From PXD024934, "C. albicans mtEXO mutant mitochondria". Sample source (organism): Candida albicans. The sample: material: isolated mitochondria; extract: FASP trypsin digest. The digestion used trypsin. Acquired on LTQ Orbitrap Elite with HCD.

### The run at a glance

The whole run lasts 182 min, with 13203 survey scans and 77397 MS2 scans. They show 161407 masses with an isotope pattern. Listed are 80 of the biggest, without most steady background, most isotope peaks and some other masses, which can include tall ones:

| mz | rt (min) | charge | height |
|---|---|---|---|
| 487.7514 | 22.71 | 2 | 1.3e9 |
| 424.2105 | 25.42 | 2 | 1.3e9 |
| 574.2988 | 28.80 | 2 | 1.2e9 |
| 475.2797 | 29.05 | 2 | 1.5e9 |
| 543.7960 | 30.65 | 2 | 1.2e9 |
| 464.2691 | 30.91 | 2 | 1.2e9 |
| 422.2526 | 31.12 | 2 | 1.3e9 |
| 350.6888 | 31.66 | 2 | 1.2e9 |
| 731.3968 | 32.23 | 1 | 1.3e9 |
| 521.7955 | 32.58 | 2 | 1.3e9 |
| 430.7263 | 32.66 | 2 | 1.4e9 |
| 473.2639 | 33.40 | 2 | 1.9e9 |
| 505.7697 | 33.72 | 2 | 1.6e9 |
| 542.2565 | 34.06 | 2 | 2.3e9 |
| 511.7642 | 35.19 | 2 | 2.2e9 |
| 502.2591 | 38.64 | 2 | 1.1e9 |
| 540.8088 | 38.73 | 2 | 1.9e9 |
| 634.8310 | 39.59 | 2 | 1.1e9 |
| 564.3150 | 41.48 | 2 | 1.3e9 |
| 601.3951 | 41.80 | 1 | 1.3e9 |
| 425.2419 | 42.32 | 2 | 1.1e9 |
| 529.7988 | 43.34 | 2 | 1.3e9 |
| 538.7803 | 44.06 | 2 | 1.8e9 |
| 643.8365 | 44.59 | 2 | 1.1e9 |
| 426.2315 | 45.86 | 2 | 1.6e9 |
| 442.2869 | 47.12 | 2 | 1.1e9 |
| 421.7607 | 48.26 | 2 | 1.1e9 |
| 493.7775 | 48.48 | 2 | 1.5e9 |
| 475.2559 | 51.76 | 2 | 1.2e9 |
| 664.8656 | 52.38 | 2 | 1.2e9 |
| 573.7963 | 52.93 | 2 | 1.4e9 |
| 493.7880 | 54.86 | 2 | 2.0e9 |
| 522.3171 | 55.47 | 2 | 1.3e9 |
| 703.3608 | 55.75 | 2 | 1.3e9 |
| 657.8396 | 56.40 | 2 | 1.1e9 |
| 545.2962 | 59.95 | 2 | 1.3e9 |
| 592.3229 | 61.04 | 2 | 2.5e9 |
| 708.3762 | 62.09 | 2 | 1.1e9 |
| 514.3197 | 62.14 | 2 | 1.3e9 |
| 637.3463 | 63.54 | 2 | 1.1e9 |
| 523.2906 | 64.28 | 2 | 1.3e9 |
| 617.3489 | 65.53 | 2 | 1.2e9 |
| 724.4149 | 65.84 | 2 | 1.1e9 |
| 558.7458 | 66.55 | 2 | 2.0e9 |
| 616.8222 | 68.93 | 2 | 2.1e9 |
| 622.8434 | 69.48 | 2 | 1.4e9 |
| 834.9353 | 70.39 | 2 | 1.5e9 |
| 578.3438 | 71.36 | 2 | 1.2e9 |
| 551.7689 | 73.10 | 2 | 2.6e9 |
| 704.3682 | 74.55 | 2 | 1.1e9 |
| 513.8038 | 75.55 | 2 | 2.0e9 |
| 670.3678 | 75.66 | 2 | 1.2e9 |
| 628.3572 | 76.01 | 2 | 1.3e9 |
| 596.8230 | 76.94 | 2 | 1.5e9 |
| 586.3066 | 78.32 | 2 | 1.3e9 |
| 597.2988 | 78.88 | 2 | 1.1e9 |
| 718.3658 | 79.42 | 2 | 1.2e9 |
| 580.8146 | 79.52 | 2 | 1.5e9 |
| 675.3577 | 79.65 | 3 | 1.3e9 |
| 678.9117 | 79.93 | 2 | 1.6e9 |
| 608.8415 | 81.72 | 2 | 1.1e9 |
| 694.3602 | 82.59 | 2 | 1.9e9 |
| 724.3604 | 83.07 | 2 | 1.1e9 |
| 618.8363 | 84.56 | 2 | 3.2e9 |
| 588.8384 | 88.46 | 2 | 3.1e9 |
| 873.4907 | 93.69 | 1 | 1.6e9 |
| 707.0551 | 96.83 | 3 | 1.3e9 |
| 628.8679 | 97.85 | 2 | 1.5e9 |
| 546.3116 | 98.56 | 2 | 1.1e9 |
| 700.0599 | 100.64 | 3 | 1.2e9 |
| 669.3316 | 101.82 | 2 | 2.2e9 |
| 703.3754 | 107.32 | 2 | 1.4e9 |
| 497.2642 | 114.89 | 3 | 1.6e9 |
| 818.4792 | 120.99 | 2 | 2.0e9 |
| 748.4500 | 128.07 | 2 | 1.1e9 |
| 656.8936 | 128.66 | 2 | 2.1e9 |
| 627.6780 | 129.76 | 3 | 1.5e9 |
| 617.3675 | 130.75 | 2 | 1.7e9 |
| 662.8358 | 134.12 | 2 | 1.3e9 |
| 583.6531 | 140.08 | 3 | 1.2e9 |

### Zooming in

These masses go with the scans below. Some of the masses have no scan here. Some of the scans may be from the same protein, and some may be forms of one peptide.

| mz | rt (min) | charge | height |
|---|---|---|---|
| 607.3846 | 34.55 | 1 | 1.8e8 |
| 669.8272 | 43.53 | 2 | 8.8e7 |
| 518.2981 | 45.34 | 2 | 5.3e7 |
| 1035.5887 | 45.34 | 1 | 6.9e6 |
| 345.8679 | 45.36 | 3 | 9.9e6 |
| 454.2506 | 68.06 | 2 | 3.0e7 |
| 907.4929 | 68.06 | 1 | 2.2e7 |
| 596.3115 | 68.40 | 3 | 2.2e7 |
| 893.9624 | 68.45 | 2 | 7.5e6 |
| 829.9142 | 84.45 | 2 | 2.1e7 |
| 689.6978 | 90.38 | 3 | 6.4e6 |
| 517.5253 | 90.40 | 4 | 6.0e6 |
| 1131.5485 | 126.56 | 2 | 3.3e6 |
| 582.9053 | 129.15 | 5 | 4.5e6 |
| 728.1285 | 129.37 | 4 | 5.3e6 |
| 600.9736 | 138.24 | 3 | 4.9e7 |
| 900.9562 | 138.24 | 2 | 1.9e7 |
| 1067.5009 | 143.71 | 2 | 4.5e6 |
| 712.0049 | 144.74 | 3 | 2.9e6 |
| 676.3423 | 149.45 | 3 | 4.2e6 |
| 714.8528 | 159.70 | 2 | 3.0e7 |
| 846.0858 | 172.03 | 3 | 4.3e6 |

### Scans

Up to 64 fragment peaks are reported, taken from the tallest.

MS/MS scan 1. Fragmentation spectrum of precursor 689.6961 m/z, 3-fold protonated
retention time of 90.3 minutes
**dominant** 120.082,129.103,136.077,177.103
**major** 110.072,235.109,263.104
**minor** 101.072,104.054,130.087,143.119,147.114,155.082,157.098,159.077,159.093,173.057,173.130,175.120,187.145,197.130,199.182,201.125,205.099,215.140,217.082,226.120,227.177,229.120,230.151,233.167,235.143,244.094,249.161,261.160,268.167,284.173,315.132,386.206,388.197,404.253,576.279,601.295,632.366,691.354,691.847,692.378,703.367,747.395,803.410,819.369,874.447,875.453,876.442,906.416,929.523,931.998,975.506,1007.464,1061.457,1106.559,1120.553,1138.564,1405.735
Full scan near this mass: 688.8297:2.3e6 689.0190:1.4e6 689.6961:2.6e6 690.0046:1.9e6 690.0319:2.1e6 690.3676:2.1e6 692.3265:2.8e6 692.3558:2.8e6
Fragment assignments: 147.114 = y1+ +K, 404.253 = y3+ +KE, 632.366 = y5+ +LD, 747.395 = y6+ +D, 876.442 = y7+ +E, 975.506 = y8+ +V, 1138.564 = y9+ +Y, 1405.735 = y12+ +PGI, 703.367 = y12++, 875.453 = y15++ +DTK, 931.998 = y16++ +I, 205.099 = b2+ +GF, 929.523 = b9+, 129.103 = y1-H2O+, 130.087 = y1-NH3+, 1120.553 = y9-H2O+, 177.103 = a2+, 268.167 = internal-PGI, 120.082 = immonium F, 136.077 = immonium Y
Possible sequences:
  GFIDTKPGIYVEDLDKEK (99%)

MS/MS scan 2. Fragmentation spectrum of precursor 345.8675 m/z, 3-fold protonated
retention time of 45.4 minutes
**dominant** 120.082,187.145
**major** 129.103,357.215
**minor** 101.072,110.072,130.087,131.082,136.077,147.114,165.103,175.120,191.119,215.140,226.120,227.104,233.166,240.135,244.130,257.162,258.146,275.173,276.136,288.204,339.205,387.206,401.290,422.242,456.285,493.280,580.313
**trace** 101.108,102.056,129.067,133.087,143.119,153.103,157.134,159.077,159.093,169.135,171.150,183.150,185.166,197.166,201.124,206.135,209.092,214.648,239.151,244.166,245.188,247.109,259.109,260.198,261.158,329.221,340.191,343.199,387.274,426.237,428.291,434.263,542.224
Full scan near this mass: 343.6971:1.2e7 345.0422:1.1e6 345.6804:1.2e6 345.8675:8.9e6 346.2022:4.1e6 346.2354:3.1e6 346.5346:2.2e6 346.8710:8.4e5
Fragment assignments: 147.114 = y1+ +K, 275.173 = y2+ +Q, 422.242 = y3+ +F, 493.280 = y4+ +A, 580.313 = y5+ +S, 340.191 = y6++ +V, 244.130 = b2+ +KD, 357.215 = b3+ +I, 456.285 = b4+ +V, 129.103 = y1-H2O+, 130.087 = y1-NH3+, 257.162 = y2-H2O+, 258.146 = y2-NH3+, 226.120 = b2-H2O+, 227.104 = b2-NH3+, 339.205 = b3-H2O+, 101.108 = a1+, 329.221 = a3+, 428.291 = a4+, 131.082 = internal-SA-CO, 159.077 = internal-SA, 276.136 = internal-FQ, 101.072 = immonium Q, 120.082 = immonium F
Possible sequences:
  KDIVSAFQK (99%)

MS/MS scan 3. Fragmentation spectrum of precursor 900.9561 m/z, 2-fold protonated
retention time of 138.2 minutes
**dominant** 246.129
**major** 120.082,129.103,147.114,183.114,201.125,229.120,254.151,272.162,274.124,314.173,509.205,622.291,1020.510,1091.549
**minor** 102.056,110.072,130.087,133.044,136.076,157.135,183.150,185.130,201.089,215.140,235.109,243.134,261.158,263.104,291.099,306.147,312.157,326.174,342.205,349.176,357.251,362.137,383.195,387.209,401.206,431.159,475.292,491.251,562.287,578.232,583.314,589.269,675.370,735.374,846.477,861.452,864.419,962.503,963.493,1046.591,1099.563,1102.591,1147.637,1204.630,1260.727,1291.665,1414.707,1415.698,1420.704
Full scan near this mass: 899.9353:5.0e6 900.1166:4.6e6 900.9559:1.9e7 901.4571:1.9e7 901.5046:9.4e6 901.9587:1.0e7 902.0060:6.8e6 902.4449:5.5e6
Fragment assignments: 147.114 = y1+ +K, 491.251 = y4+ +NTE, 562.287 = y5+ +A, 675.370 = y6+ +L, 861.452 = y7+ +W, 962.503 = y8+ +T, 1099.563 = y9+ +H, 1414.707 = y12+ +SDI, 274.124 = b2+ +C(+57.02)L, 387.209 = b3+ +L, 589.269 = b5+ +SD, 129.103 = y1-H2O+, 130.087 = y1-NH3+, 133.044 = a1+, 246.129 = a2+, 102.056 = immonium E, 110.072 = immonium H
Possible sequences:
  C(+57.02)LLSDIHTWLANTEK (99%)

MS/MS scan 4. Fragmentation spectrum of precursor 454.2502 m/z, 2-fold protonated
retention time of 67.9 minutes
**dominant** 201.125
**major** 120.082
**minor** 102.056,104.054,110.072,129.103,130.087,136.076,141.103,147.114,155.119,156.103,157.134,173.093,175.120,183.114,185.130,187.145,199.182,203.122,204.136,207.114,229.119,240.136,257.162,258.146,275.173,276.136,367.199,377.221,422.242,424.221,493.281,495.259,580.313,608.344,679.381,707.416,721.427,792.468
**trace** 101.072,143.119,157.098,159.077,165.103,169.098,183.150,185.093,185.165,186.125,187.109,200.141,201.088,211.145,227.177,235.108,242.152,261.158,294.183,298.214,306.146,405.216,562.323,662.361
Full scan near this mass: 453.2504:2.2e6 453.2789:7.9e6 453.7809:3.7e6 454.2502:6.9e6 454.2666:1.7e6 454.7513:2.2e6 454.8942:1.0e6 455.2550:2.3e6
Compared with scan 2, the neutral mass is about 128.09 Da lighter. Shared peaks include scan 2's y1+, y2+, y3+, y4+ and y5+. Moved by the same mass: scan 2's b3+ to 229.119 (b2+ here).
Fragment assignments: 147.114 = y1+ +K, 275.173 = y2+ +Q, 422.242 = y3+ +F, 493.281 = y4+ +A, 580.313 = y5+ +S, 679.381 = y6+ +V, 792.468 = y7+ +I, 229.119 = b2+ +DI, 129.103 = y1-H2O+, 130.087 = y1-NH3+, 257.162 = y2-H2O+, 258.146 = y2-NH3+, 405.216 = y3-NH3+, 662.361 = y6-NH3+, 201.125 = a2+, 159.077 = internal-SA, 169.098 = internal-VS-H2O, 187.109 = internal-VS, 276.136 = internal-FQ, 306.146 = internal-SAF, 101.072 = immonium Q, 120.082 = immonium F
Possible sequences:
  DIVSAFQK (99%)

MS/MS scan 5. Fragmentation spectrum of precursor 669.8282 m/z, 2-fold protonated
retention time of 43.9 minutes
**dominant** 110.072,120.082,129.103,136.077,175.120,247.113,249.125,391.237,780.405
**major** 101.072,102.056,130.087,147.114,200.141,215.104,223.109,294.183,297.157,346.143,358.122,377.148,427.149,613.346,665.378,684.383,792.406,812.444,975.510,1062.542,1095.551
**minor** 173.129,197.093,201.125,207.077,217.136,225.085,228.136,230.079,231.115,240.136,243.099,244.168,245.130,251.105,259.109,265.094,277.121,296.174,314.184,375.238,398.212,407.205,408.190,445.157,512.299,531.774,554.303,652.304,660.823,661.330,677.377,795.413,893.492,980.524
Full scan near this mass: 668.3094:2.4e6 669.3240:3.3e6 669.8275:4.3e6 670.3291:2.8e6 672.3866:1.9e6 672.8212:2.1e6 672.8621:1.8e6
Fragment assignments: 175.120 = y1+ +R, 375.238 = y3+ +SI, 512.299 = y4+ +H, 613.346 = y5+ +T, 684.383 = y6+ +A, 812.444 = y7+ +Q, 975.510 = y8+ +Y, 1062.542 = y9+ +S, 531.774 = y9++, 277.121 = b2+ +EF, 795.413 = y7-NH3+, 398.212 = y7-NH3++, 259.109 = b2-H2O+, 346.143 = b3-H2O+, 102.056 = a1+, 249.125 = a2+, 660.823 = precursor-H2O++, 101.072 = immonium Q, 110.072 = immonium H, 120.082 = immonium F, 136.077 = immonium Y, 661.330 = precursor-H2O++ isotope
Possible sequences:
  EFSYQATHSIR (99%)

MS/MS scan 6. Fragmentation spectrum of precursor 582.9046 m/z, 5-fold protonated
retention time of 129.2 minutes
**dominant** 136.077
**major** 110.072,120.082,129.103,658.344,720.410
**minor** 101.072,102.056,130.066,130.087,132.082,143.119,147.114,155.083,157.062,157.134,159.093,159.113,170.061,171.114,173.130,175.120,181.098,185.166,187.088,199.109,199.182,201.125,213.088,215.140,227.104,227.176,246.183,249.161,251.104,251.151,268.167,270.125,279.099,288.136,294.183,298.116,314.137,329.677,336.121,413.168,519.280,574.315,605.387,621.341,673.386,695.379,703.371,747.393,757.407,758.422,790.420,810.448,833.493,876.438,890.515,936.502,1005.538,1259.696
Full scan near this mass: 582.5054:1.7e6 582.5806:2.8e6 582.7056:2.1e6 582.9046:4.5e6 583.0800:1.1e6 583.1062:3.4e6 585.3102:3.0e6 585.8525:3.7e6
Fragment assignments: 147.114 = y1+ +K, 519.280 = y4+ +DKE, 747.393 = y6+ +DL, 876.438 = y7+ +E, 703.371 = y12++, 1005.538 = y17++, 129.103 = y1-H2O+, 130.087 = y1-NH3+, 130.066 = y2-NH3++, 298.116 = b2-H2O+, 102.056 = a1+, 288.136 = a2+, 268.167 = internal-PGI, 110.072 = immonium H, 120.082 = immonium F, 136.077 = immonium Y, 159.093 = immonium W
Possible sequences:
  EWLYLHGFIDTKPGIYVEDLDKEK selected as M+2 (90%)

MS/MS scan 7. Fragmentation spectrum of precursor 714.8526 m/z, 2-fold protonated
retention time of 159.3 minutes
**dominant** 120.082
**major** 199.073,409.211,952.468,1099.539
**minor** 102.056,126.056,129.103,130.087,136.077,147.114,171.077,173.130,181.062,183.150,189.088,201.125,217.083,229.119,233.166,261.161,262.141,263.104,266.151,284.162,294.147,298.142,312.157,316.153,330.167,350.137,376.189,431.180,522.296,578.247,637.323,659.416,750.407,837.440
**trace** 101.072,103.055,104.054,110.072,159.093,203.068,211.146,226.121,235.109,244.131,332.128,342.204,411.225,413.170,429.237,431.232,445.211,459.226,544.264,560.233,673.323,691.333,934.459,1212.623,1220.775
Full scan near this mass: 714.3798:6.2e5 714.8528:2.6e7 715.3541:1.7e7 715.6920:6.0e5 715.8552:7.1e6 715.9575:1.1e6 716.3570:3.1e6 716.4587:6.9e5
Fragment assignments: 147.114 = y1+ +K, 262.141 = y2+ +D, 409.211 = y3+ +F, 522.296 = y4+ +L, 637.323 = y5+ +D, 750.407 = y6+ +L, 837.440 = y7+ +S, 952.468 = y8+ +D, 1099.539 = y9+ +F, 1212.623 = y10+ +L, 217.083 = b2+ +ES, 330.167 = b3+ +L, 129.103 = y1-H2O+, 130.087 = y1-NH3+, 244.131 = y2-H2O+, 934.459 = y8-H2O+, 199.073 = b2-H2O+, 312.157 = b3-H2O+, 459.226 = b4-H2O+, 102.056 = a1+, 189.088 = a2+, 173.130 = internal-SL-CO, 201.125 = internal-SL, 203.068 = internal-DS, 229.119 = internal-LD, 233.166 = internal-LF-CO, 235.109 = internal-FD-CO, 261.161 = internal-LF, 263.104 = internal-FD, 298.142 = internal-DSL-H2O, 316.153 = internal-DSL, 332.128 = internal-FDS-H2O, 342.204 = internal-LDL, 350.137 = internal-FDS, 376.189 = internal-LFD, 429.237 = internal-SLDL, 431.180 = internal-DSLD, 120.082 = immonium F
Possible sequences:
  ESLFDSLDLFDK (99%)

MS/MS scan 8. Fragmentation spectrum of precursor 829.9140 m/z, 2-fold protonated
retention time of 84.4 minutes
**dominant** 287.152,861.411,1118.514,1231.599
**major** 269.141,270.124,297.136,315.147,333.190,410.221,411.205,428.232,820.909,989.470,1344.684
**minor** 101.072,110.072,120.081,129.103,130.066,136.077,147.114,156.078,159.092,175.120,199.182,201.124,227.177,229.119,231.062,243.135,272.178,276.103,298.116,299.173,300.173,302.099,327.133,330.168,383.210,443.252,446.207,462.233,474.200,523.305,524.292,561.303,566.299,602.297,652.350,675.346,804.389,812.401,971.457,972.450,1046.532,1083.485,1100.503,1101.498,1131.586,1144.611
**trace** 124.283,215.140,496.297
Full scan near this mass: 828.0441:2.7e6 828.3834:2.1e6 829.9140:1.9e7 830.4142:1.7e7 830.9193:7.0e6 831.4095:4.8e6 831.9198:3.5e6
Fragment assignments: 175.120 = y1+ +R, 333.190 = y3+ +GT, 462.233 = y4+ +E, 561.303 = y5+ +V, 675.346 = y6+ +N, 804.389 = y7+ +E, 861.411 = y8+ +G, 989.470 = y9+ +Q, 1118.514 = y10+ +E, 1231.599 = y11+ +I, 1344.684 = y12+ +L, 315.147 = b2+ +QW, 428.232 = b3+ +L, 971.457 = y9-H2O+, 972.450 = y9-NH3+, 1100.503 = y10-H2O+, 297.136 = b2-H2O+, 410.221 = b3-H2O+, 411.205 = b3-NH3+, 523.305 = b4-H2O+, 524.292 = b4-NH3+, 652.350 = b5-H2O+, 101.072 = a1+, 287.152 = a2+, 820.909 = precursor-H2O++, 199.182 = internal-LI-CO, 201.124 = internal-VE-CO, 215.140 = internal-IE-CO, 227.177 = internal-LI, 229.119 = internal-VE, 243.135 = internal-IE, 272.178 = internal-WL-CO, 300.173 = internal-WL, 159.092 = immonium W, 1101.498 = y10-H2O+ isotope
Possible sequences:
  QWLIEQGENVEGTR (99%)

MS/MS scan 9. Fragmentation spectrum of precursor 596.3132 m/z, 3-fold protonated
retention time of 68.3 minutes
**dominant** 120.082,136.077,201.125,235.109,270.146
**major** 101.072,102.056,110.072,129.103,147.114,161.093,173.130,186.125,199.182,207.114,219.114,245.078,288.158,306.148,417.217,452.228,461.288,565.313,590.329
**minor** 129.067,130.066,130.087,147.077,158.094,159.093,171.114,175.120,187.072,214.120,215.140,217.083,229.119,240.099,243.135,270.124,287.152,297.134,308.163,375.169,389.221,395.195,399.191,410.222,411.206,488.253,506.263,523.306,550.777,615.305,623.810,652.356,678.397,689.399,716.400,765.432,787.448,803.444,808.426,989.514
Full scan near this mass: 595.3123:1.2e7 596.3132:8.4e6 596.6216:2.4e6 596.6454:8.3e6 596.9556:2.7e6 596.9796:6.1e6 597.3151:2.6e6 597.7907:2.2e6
Compared with scan 8, the neutral mass is about 128.10 Da heavier. Shifted by that mass: that scan's y3+ to 461.288 (y4+ here), y4+ to 590.329 (y5+ here), y5+ to 689.399 (y6+ here), y6+ to 803.444 (y7+ here), y8+ to 989.514 (y9+ here).
Fragment assignments: 147.114 = y1+ +K, 461.288 = y4+ +GTR, 590.329 = y5+ +E, 689.399 = y6+ +V, 803.444 = y7+ +N, 989.514 = y9+ +GE, 623.810 = y11++ +EQ, 129.103 = y1-H2O+, 130.087 = y1-NH3+, 550.777 = y10-NH3++, 297.134 = b2-H2O+, 410.222 = b3-H2O+, 411.206 = b3-NH3+, 523.306 = b4-H2O+, 652.356 = b5-H2O+, 101.072 = a1+, 287.152 = a2+, 102.056 = immonium E, 159.093 = immonium W
Possible sequences:
  QWLIEQGENVEGTRK (99%)

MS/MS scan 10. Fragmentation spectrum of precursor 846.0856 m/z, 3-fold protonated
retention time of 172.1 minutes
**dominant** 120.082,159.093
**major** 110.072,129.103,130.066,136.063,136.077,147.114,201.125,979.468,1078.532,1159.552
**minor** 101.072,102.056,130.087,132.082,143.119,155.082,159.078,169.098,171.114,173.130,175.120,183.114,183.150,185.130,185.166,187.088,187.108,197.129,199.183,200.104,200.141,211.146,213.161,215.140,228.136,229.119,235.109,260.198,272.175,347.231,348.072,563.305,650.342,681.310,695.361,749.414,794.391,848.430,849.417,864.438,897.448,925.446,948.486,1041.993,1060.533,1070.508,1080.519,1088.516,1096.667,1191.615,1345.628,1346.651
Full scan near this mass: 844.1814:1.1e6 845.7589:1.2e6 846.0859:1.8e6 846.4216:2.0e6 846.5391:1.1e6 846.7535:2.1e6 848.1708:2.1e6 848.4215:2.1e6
Fragment assignments: 147.114 = y1+ +K, 260.198 = y2+ +I, 347.231 = y3+ +S, 563.305 = y5+ +TD, 650.342 = y6+ +S, 749.414 = y7+ +V, 864.438 = y8+ +D, 979.468 = y9+ +D, 1078.532 = y10+ +V, 1191.615 = y11+ +I, 695.361 = b6+, 925.446 = b8+ +ET, 1088.516 = b9+ +Y, 1159.552 = b10+ +A, 1345.628 = b11+ +W, 129.103 = y1-H2O+, 130.087 = y1-NH3+, 1060.533 = y10-H2O+, 1070.508 = b9-H2O+, 235.109 = a2+, 897.448 = a8+, 169.098 = internal-VS-H2O, 173.130 = internal-SI-CO, 183.114 = internal-SI-H2O, 185.166 = internal-IV-CO, 187.108 = internal-VS, 197.129 = internal-PV, 201.125 = internal-SI, 213.161 = internal-IV, 229.119 = internal-VE, 102.056 = immonium E, 110.072 = immonium H, 120.082 = immonium F, 136.077 = immonium Y, 159.093 = immonium W
Possible sequences:
  FDPVHVETYAWIVDDVSTDSIK (99%)

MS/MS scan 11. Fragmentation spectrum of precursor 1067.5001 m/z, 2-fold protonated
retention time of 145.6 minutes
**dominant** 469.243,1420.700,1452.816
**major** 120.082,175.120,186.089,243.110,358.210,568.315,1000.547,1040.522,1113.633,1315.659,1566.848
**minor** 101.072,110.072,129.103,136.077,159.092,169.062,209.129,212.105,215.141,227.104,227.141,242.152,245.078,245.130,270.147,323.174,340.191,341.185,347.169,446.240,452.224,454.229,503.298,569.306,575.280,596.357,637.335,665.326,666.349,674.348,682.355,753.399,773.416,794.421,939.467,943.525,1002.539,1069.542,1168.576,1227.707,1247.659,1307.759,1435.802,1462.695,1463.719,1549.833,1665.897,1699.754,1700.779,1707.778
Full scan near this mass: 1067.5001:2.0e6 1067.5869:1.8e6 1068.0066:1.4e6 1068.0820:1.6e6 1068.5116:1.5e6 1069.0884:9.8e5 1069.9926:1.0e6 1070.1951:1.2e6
Fragment assignments: 175.120 = y1+ +R, 503.298 = y4+ +SQL, 666.349 = y5+ +Y, 753.399 = y6+ +S, 939.467 = y7+ +W, 1040.522 = y8+ +T, 1168.576 = y9+ +Q, 1315.659 = y10+ +F, 1462.695 = y11+ +F, 186.089 = b2+ +GQ, 169.062 = b2-NH3+, 101.072 = immonium Q, 120.082 = immonium F, 136.077 = immonium Y, 159.092 = immonium W
Possible sequences:
  GQIEDEFFQTWSYSQLR (99%)

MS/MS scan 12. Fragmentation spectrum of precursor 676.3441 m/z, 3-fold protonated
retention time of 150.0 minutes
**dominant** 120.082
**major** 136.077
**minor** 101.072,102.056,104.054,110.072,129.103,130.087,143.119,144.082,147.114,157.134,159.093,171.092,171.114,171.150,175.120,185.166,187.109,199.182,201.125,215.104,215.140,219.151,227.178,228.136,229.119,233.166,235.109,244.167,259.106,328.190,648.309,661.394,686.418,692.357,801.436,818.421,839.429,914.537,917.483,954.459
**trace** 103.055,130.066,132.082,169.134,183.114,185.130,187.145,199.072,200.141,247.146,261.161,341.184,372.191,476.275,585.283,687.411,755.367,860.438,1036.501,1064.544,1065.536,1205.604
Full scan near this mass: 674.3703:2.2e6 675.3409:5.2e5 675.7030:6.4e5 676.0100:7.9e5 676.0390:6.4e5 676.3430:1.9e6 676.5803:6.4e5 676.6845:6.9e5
Fragment assignments: 147.114 = y1+ +K, 648.309 = y5+, 818.421 = y7+ +GI, 917.483 = y8+ +V, 1064.544 = y9+ +F, 259.106 = b3+ +GSN, 372.191 = b4+ +L, 129.103 = y1-H2O+, 130.087 = y1-NH3+, 120.082 = immonium F, 159.093 = immonium W
Possible sequences:
  GSNLINDTFFVGINNWSK selected as M+1 (90%)

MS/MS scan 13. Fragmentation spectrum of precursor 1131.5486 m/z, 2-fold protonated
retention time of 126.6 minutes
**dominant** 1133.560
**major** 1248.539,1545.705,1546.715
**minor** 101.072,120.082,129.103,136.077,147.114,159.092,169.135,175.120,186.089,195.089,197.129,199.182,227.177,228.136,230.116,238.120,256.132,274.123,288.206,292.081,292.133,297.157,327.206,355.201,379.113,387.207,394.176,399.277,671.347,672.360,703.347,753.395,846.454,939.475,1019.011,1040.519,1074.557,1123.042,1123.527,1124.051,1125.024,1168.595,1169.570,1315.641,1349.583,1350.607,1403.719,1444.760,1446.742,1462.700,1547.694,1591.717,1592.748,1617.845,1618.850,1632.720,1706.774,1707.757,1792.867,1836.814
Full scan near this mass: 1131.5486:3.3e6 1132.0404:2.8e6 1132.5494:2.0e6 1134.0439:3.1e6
Relative to scan 11, this peptide measures about 128.10 Da heavier. Shared peaks include that scan's y1+, y6+, y7+, y8+, y9+, y10+ and y11+.
Fragment assignments: 175.120 = y1+ +R, 288.206 = y2+ +L, 753.395 = y6+, 939.475 = y7+ +W, 1040.519 = y8+ +T, 1168.595 = y9+ +Q, 1315.641 = y10+ +F, 1462.700 = y11+ +F, 1706.774 = y13+ +DE, 671.347 = b6+, 297.157 = b3-NH3+, 1123.042 = precursor-NH3++, 101.072 = immonium Q, 120.082 = immonium F, 136.077 = immonium Y, 159.092 = immonium W
Possible sequences:
  KGQIEDEFFQTWSYSQLR (99%)

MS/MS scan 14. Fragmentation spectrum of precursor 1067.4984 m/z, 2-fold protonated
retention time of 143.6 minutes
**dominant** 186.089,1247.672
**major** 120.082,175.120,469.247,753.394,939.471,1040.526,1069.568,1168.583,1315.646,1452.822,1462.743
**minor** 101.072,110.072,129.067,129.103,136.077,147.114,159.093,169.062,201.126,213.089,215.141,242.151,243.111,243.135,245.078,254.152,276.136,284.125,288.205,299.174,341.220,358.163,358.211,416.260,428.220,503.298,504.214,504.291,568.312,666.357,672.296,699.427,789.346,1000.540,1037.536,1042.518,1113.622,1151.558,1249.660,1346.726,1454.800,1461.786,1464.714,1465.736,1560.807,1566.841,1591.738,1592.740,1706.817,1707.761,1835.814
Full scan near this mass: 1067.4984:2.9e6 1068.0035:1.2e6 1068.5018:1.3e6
The same precursor as scan 11, but 2 min earlier. Recurring here: scan 11's y1+, y4+, y5+, y6+, y7+, y8+, y9+ and y10+.
Fragment assignments: 175.120 = y1+ +R, 288.205 = y2+ +L, 416.260 = y3+ +Q, 503.298 = y4+ +S, 666.357 = y5+ +Y, 753.394 = y6+ +S, 939.471 = y7+ +W, 1040.526 = y8+ +T, 1168.583 = y9+ +Q, 1315.646 = y10+ +F, 1462.743 = y11+ +F, 1591.738 = y12+ +E, 1706.817 = y13+ +D, 1835.814 = y14+ +E, 186.089 = b2+ +GQ, 299.174 = b3+ +I, 428.220 = b4+ +E, 672.296 = b6+ +DE, 1151.558 = y9-NH3+, 169.062 = b2-NH3+, 215.141 = internal-IE-CO, 242.151 = internal-QI, 243.135 = internal-IE, 245.078 = internal-ED, 276.136 = internal-FQ, 358.163 = internal-IED, 101.072 = immonium Q, 120.082 = immonium F, 136.077 = immonium Y, 159.093 = immonium W, 1592.740 = y12+ isotope
Possible sequences:
  GQIEDEFFQTWSYSQLR (99%)

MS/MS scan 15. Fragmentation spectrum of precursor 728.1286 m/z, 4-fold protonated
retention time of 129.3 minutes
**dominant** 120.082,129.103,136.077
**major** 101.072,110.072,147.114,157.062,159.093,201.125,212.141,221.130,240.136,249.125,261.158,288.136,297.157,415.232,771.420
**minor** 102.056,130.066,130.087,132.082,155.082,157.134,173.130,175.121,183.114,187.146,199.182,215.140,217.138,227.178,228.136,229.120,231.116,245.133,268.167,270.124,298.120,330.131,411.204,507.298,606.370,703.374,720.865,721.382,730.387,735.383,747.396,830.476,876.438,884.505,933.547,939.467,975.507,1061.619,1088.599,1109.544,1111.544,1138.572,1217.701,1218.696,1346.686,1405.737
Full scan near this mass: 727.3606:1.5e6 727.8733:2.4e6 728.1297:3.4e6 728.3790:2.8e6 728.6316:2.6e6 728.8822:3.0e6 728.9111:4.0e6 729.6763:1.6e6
Fragment assignments: 147.114 = y1+ +K, 747.396 = y6+, 876.438 = y7+ +E, 975.507 = y8+ +V, 1138.572 = y9+ +Y, 1405.737 = y12+ +PGI, 703.374 = y12++, 735.383 = y19+++, 721.382 = b18+++, 129.103 = y1-H2O+, 130.087 = y1-NH3+, 130.066 = y2-NH3++, 298.120 = b2-H2O+, 411.204 = b3-H2O+, 102.056 = a1+, 288.136 = a2+, 268.167 = internal-PGI, 110.072 = immonium H, 120.082 = immonium F, 136.077 = immonium Y, 159.093 = immonium W
Possible sequences:
  EWLYLHGFIDTKPGIYVEDLDKEK selected as M+1 (90%)

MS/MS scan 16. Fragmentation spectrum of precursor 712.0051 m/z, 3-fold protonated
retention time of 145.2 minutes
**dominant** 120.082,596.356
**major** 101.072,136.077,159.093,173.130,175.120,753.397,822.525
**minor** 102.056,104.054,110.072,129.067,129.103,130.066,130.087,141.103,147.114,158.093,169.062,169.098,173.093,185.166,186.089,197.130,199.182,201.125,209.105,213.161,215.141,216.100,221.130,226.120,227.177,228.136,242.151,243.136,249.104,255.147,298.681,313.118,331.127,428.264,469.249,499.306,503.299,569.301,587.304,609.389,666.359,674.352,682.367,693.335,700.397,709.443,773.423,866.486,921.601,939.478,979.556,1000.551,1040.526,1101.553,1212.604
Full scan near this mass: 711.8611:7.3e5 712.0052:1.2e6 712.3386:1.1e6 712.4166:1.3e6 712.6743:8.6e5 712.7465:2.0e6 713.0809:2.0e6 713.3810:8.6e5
Same neutral mass as scan 11, in a different charge state and at about the same time. The peaks in common include that scan's b2+, y1+, y4+, y5+, y6+, y7+ and y8+.
Fragment assignments: 175.120 = y1+ +R, 503.299 = y4+ +SQL, 666.359 = y5+ +Y, 753.397 = y6+ +S, 939.478 = y7+ +W, 1040.526 = y8+ +T, 186.089 = b2+ +GQ, 169.062 = b2-NH3+, 158.093 = a2+, 101.072 = immonium Q, 102.056 = immonium E, 120.082 = immonium F, 136.077 = immonium Y, 159.093 = immonium W
Possible sequences:
  GQIEDEFFQTWSYSQLR (90%)
Likely co-fragmented peptide: TAITEALQGTDLVIIPAGVPR/3 at m/z 712.41, with 173.093 = b2+, 428.264 = y4+, 499.306 = y5+, 587.304 = b6+, 596.356 = y6+, 700.397 = b7+, 709.443 = y7+, 822.525 = y8+, 921.601 = y9+, 1101.553 = b11+

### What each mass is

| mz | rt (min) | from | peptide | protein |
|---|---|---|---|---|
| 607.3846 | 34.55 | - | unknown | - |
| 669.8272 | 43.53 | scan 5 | EFSYQATHSIR | Meiotic sister chromatid recombination protein 1 (A0A1D8PTW2) |
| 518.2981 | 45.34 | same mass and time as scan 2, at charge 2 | KDIVSAFQK | Meiotic sister chromatid recombination protein 1 (A0A1D8PTW2) |
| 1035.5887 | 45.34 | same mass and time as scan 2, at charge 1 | KDIVSAFQK | Meiotic sister chromatid recombination protein 1 (A0A1D8PTW2) |
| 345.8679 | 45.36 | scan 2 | KDIVSAFQK | Meiotic sister chromatid recombination protein 1 (A0A1D8PTW2) |
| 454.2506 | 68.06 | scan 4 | DIVSAFQK | Meiotic sister chromatid recombination protein 1 (A0A1D8PTW2) |
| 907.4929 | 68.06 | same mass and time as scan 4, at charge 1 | DIVSAFQK | Meiotic sister chromatid recombination protein 1 (A0A1D8PTW2) |
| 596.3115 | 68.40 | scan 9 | QWLIEQGENVEGTRK | Meiotic sister chromatid recombination protein 1 (A0A1D8PTW2) |
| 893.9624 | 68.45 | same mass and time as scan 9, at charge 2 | QWLIEQGENVEGTRK | Meiotic sister chromatid recombination protein 1 (A0A1D8PTW2) |
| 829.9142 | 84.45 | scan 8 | QWLIEQGENVEGTR | Meiotic sister chromatid recombination protein 1 (A0A1D8PTW2) |
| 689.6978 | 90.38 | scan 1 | GFIDTKPGIYVEDLDKEK | Meiotic sister chromatid recombination protein 1 (A0A1D8PTW2) |
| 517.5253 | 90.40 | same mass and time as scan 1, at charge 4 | GFIDTKPGIYVEDLDKEK | Meiotic sister chromatid recombination protein 1 (A0A1D8PTW2) |
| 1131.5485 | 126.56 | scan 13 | KGQIEDEFFQTWSYSQLR | Meiotic sister chromatid recombination protein 1 (A0A1D8PTW2) |
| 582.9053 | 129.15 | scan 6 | EWLYLHGFIDTKPGIYVEDLDKEK selected as M+2 | Meiotic sister chromatid recombination protein 1 (A0A1D8PTW2) |
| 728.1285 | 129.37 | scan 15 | EWLYLHGFIDTKPGIYVEDLDKEK selected as M+1 | Meiotic sister chromatid recombination protein 1 (A0A1D8PTW2) |
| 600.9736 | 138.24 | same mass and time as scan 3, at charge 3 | C(+57.02)LLSDIHTWLANTEK | Meiotic sister chromatid recombination protein 1 (A0A1D8PTW2) |
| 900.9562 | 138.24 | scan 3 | C(+57.02)LLSDIHTWLANTEK | Meiotic sister chromatid recombination protein 1 (A0A1D8PTW2) |
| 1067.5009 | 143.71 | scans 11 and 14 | GQIEDEFFQTWSYSQLR | Meiotic sister chromatid recombination protein 1 (A0A1D8PTW2) |
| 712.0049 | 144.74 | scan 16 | GQIEDEFFQTWSYSQLR | Meiotic sister chromatid recombination protein 1 (A0A1D8PTW2) |
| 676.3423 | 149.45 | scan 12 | GSNLINDTFFVGINNWSK selected as M+1 | Meiotic sister chromatid recombination protein 1 (A0A1D8PTW2) |
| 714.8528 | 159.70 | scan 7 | ESLFDSLDLFDK | Meiotic sister chromatid recombination protein 1 (A0A1D8PTW2) |
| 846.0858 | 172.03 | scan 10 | FDPVHVETYAWIVDDVSTDSIK | Meiotic sister chromatid recombination protein 1 (A0A1D8PTW2) |

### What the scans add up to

- Scans 1, 2, 3, 4, 5, 6, 7, 8, 9, 10, 11, 12, 13, 14, 15 and 16: 13 peptides of Meiotic sister chromatid recombination protein 1 (CAALFM_CR09140CA, A0A1D8PTW2). These scans cover residues 196-206, 210-221, 227-268, 279-293, 311-328 and 360-404 of its 788 residues.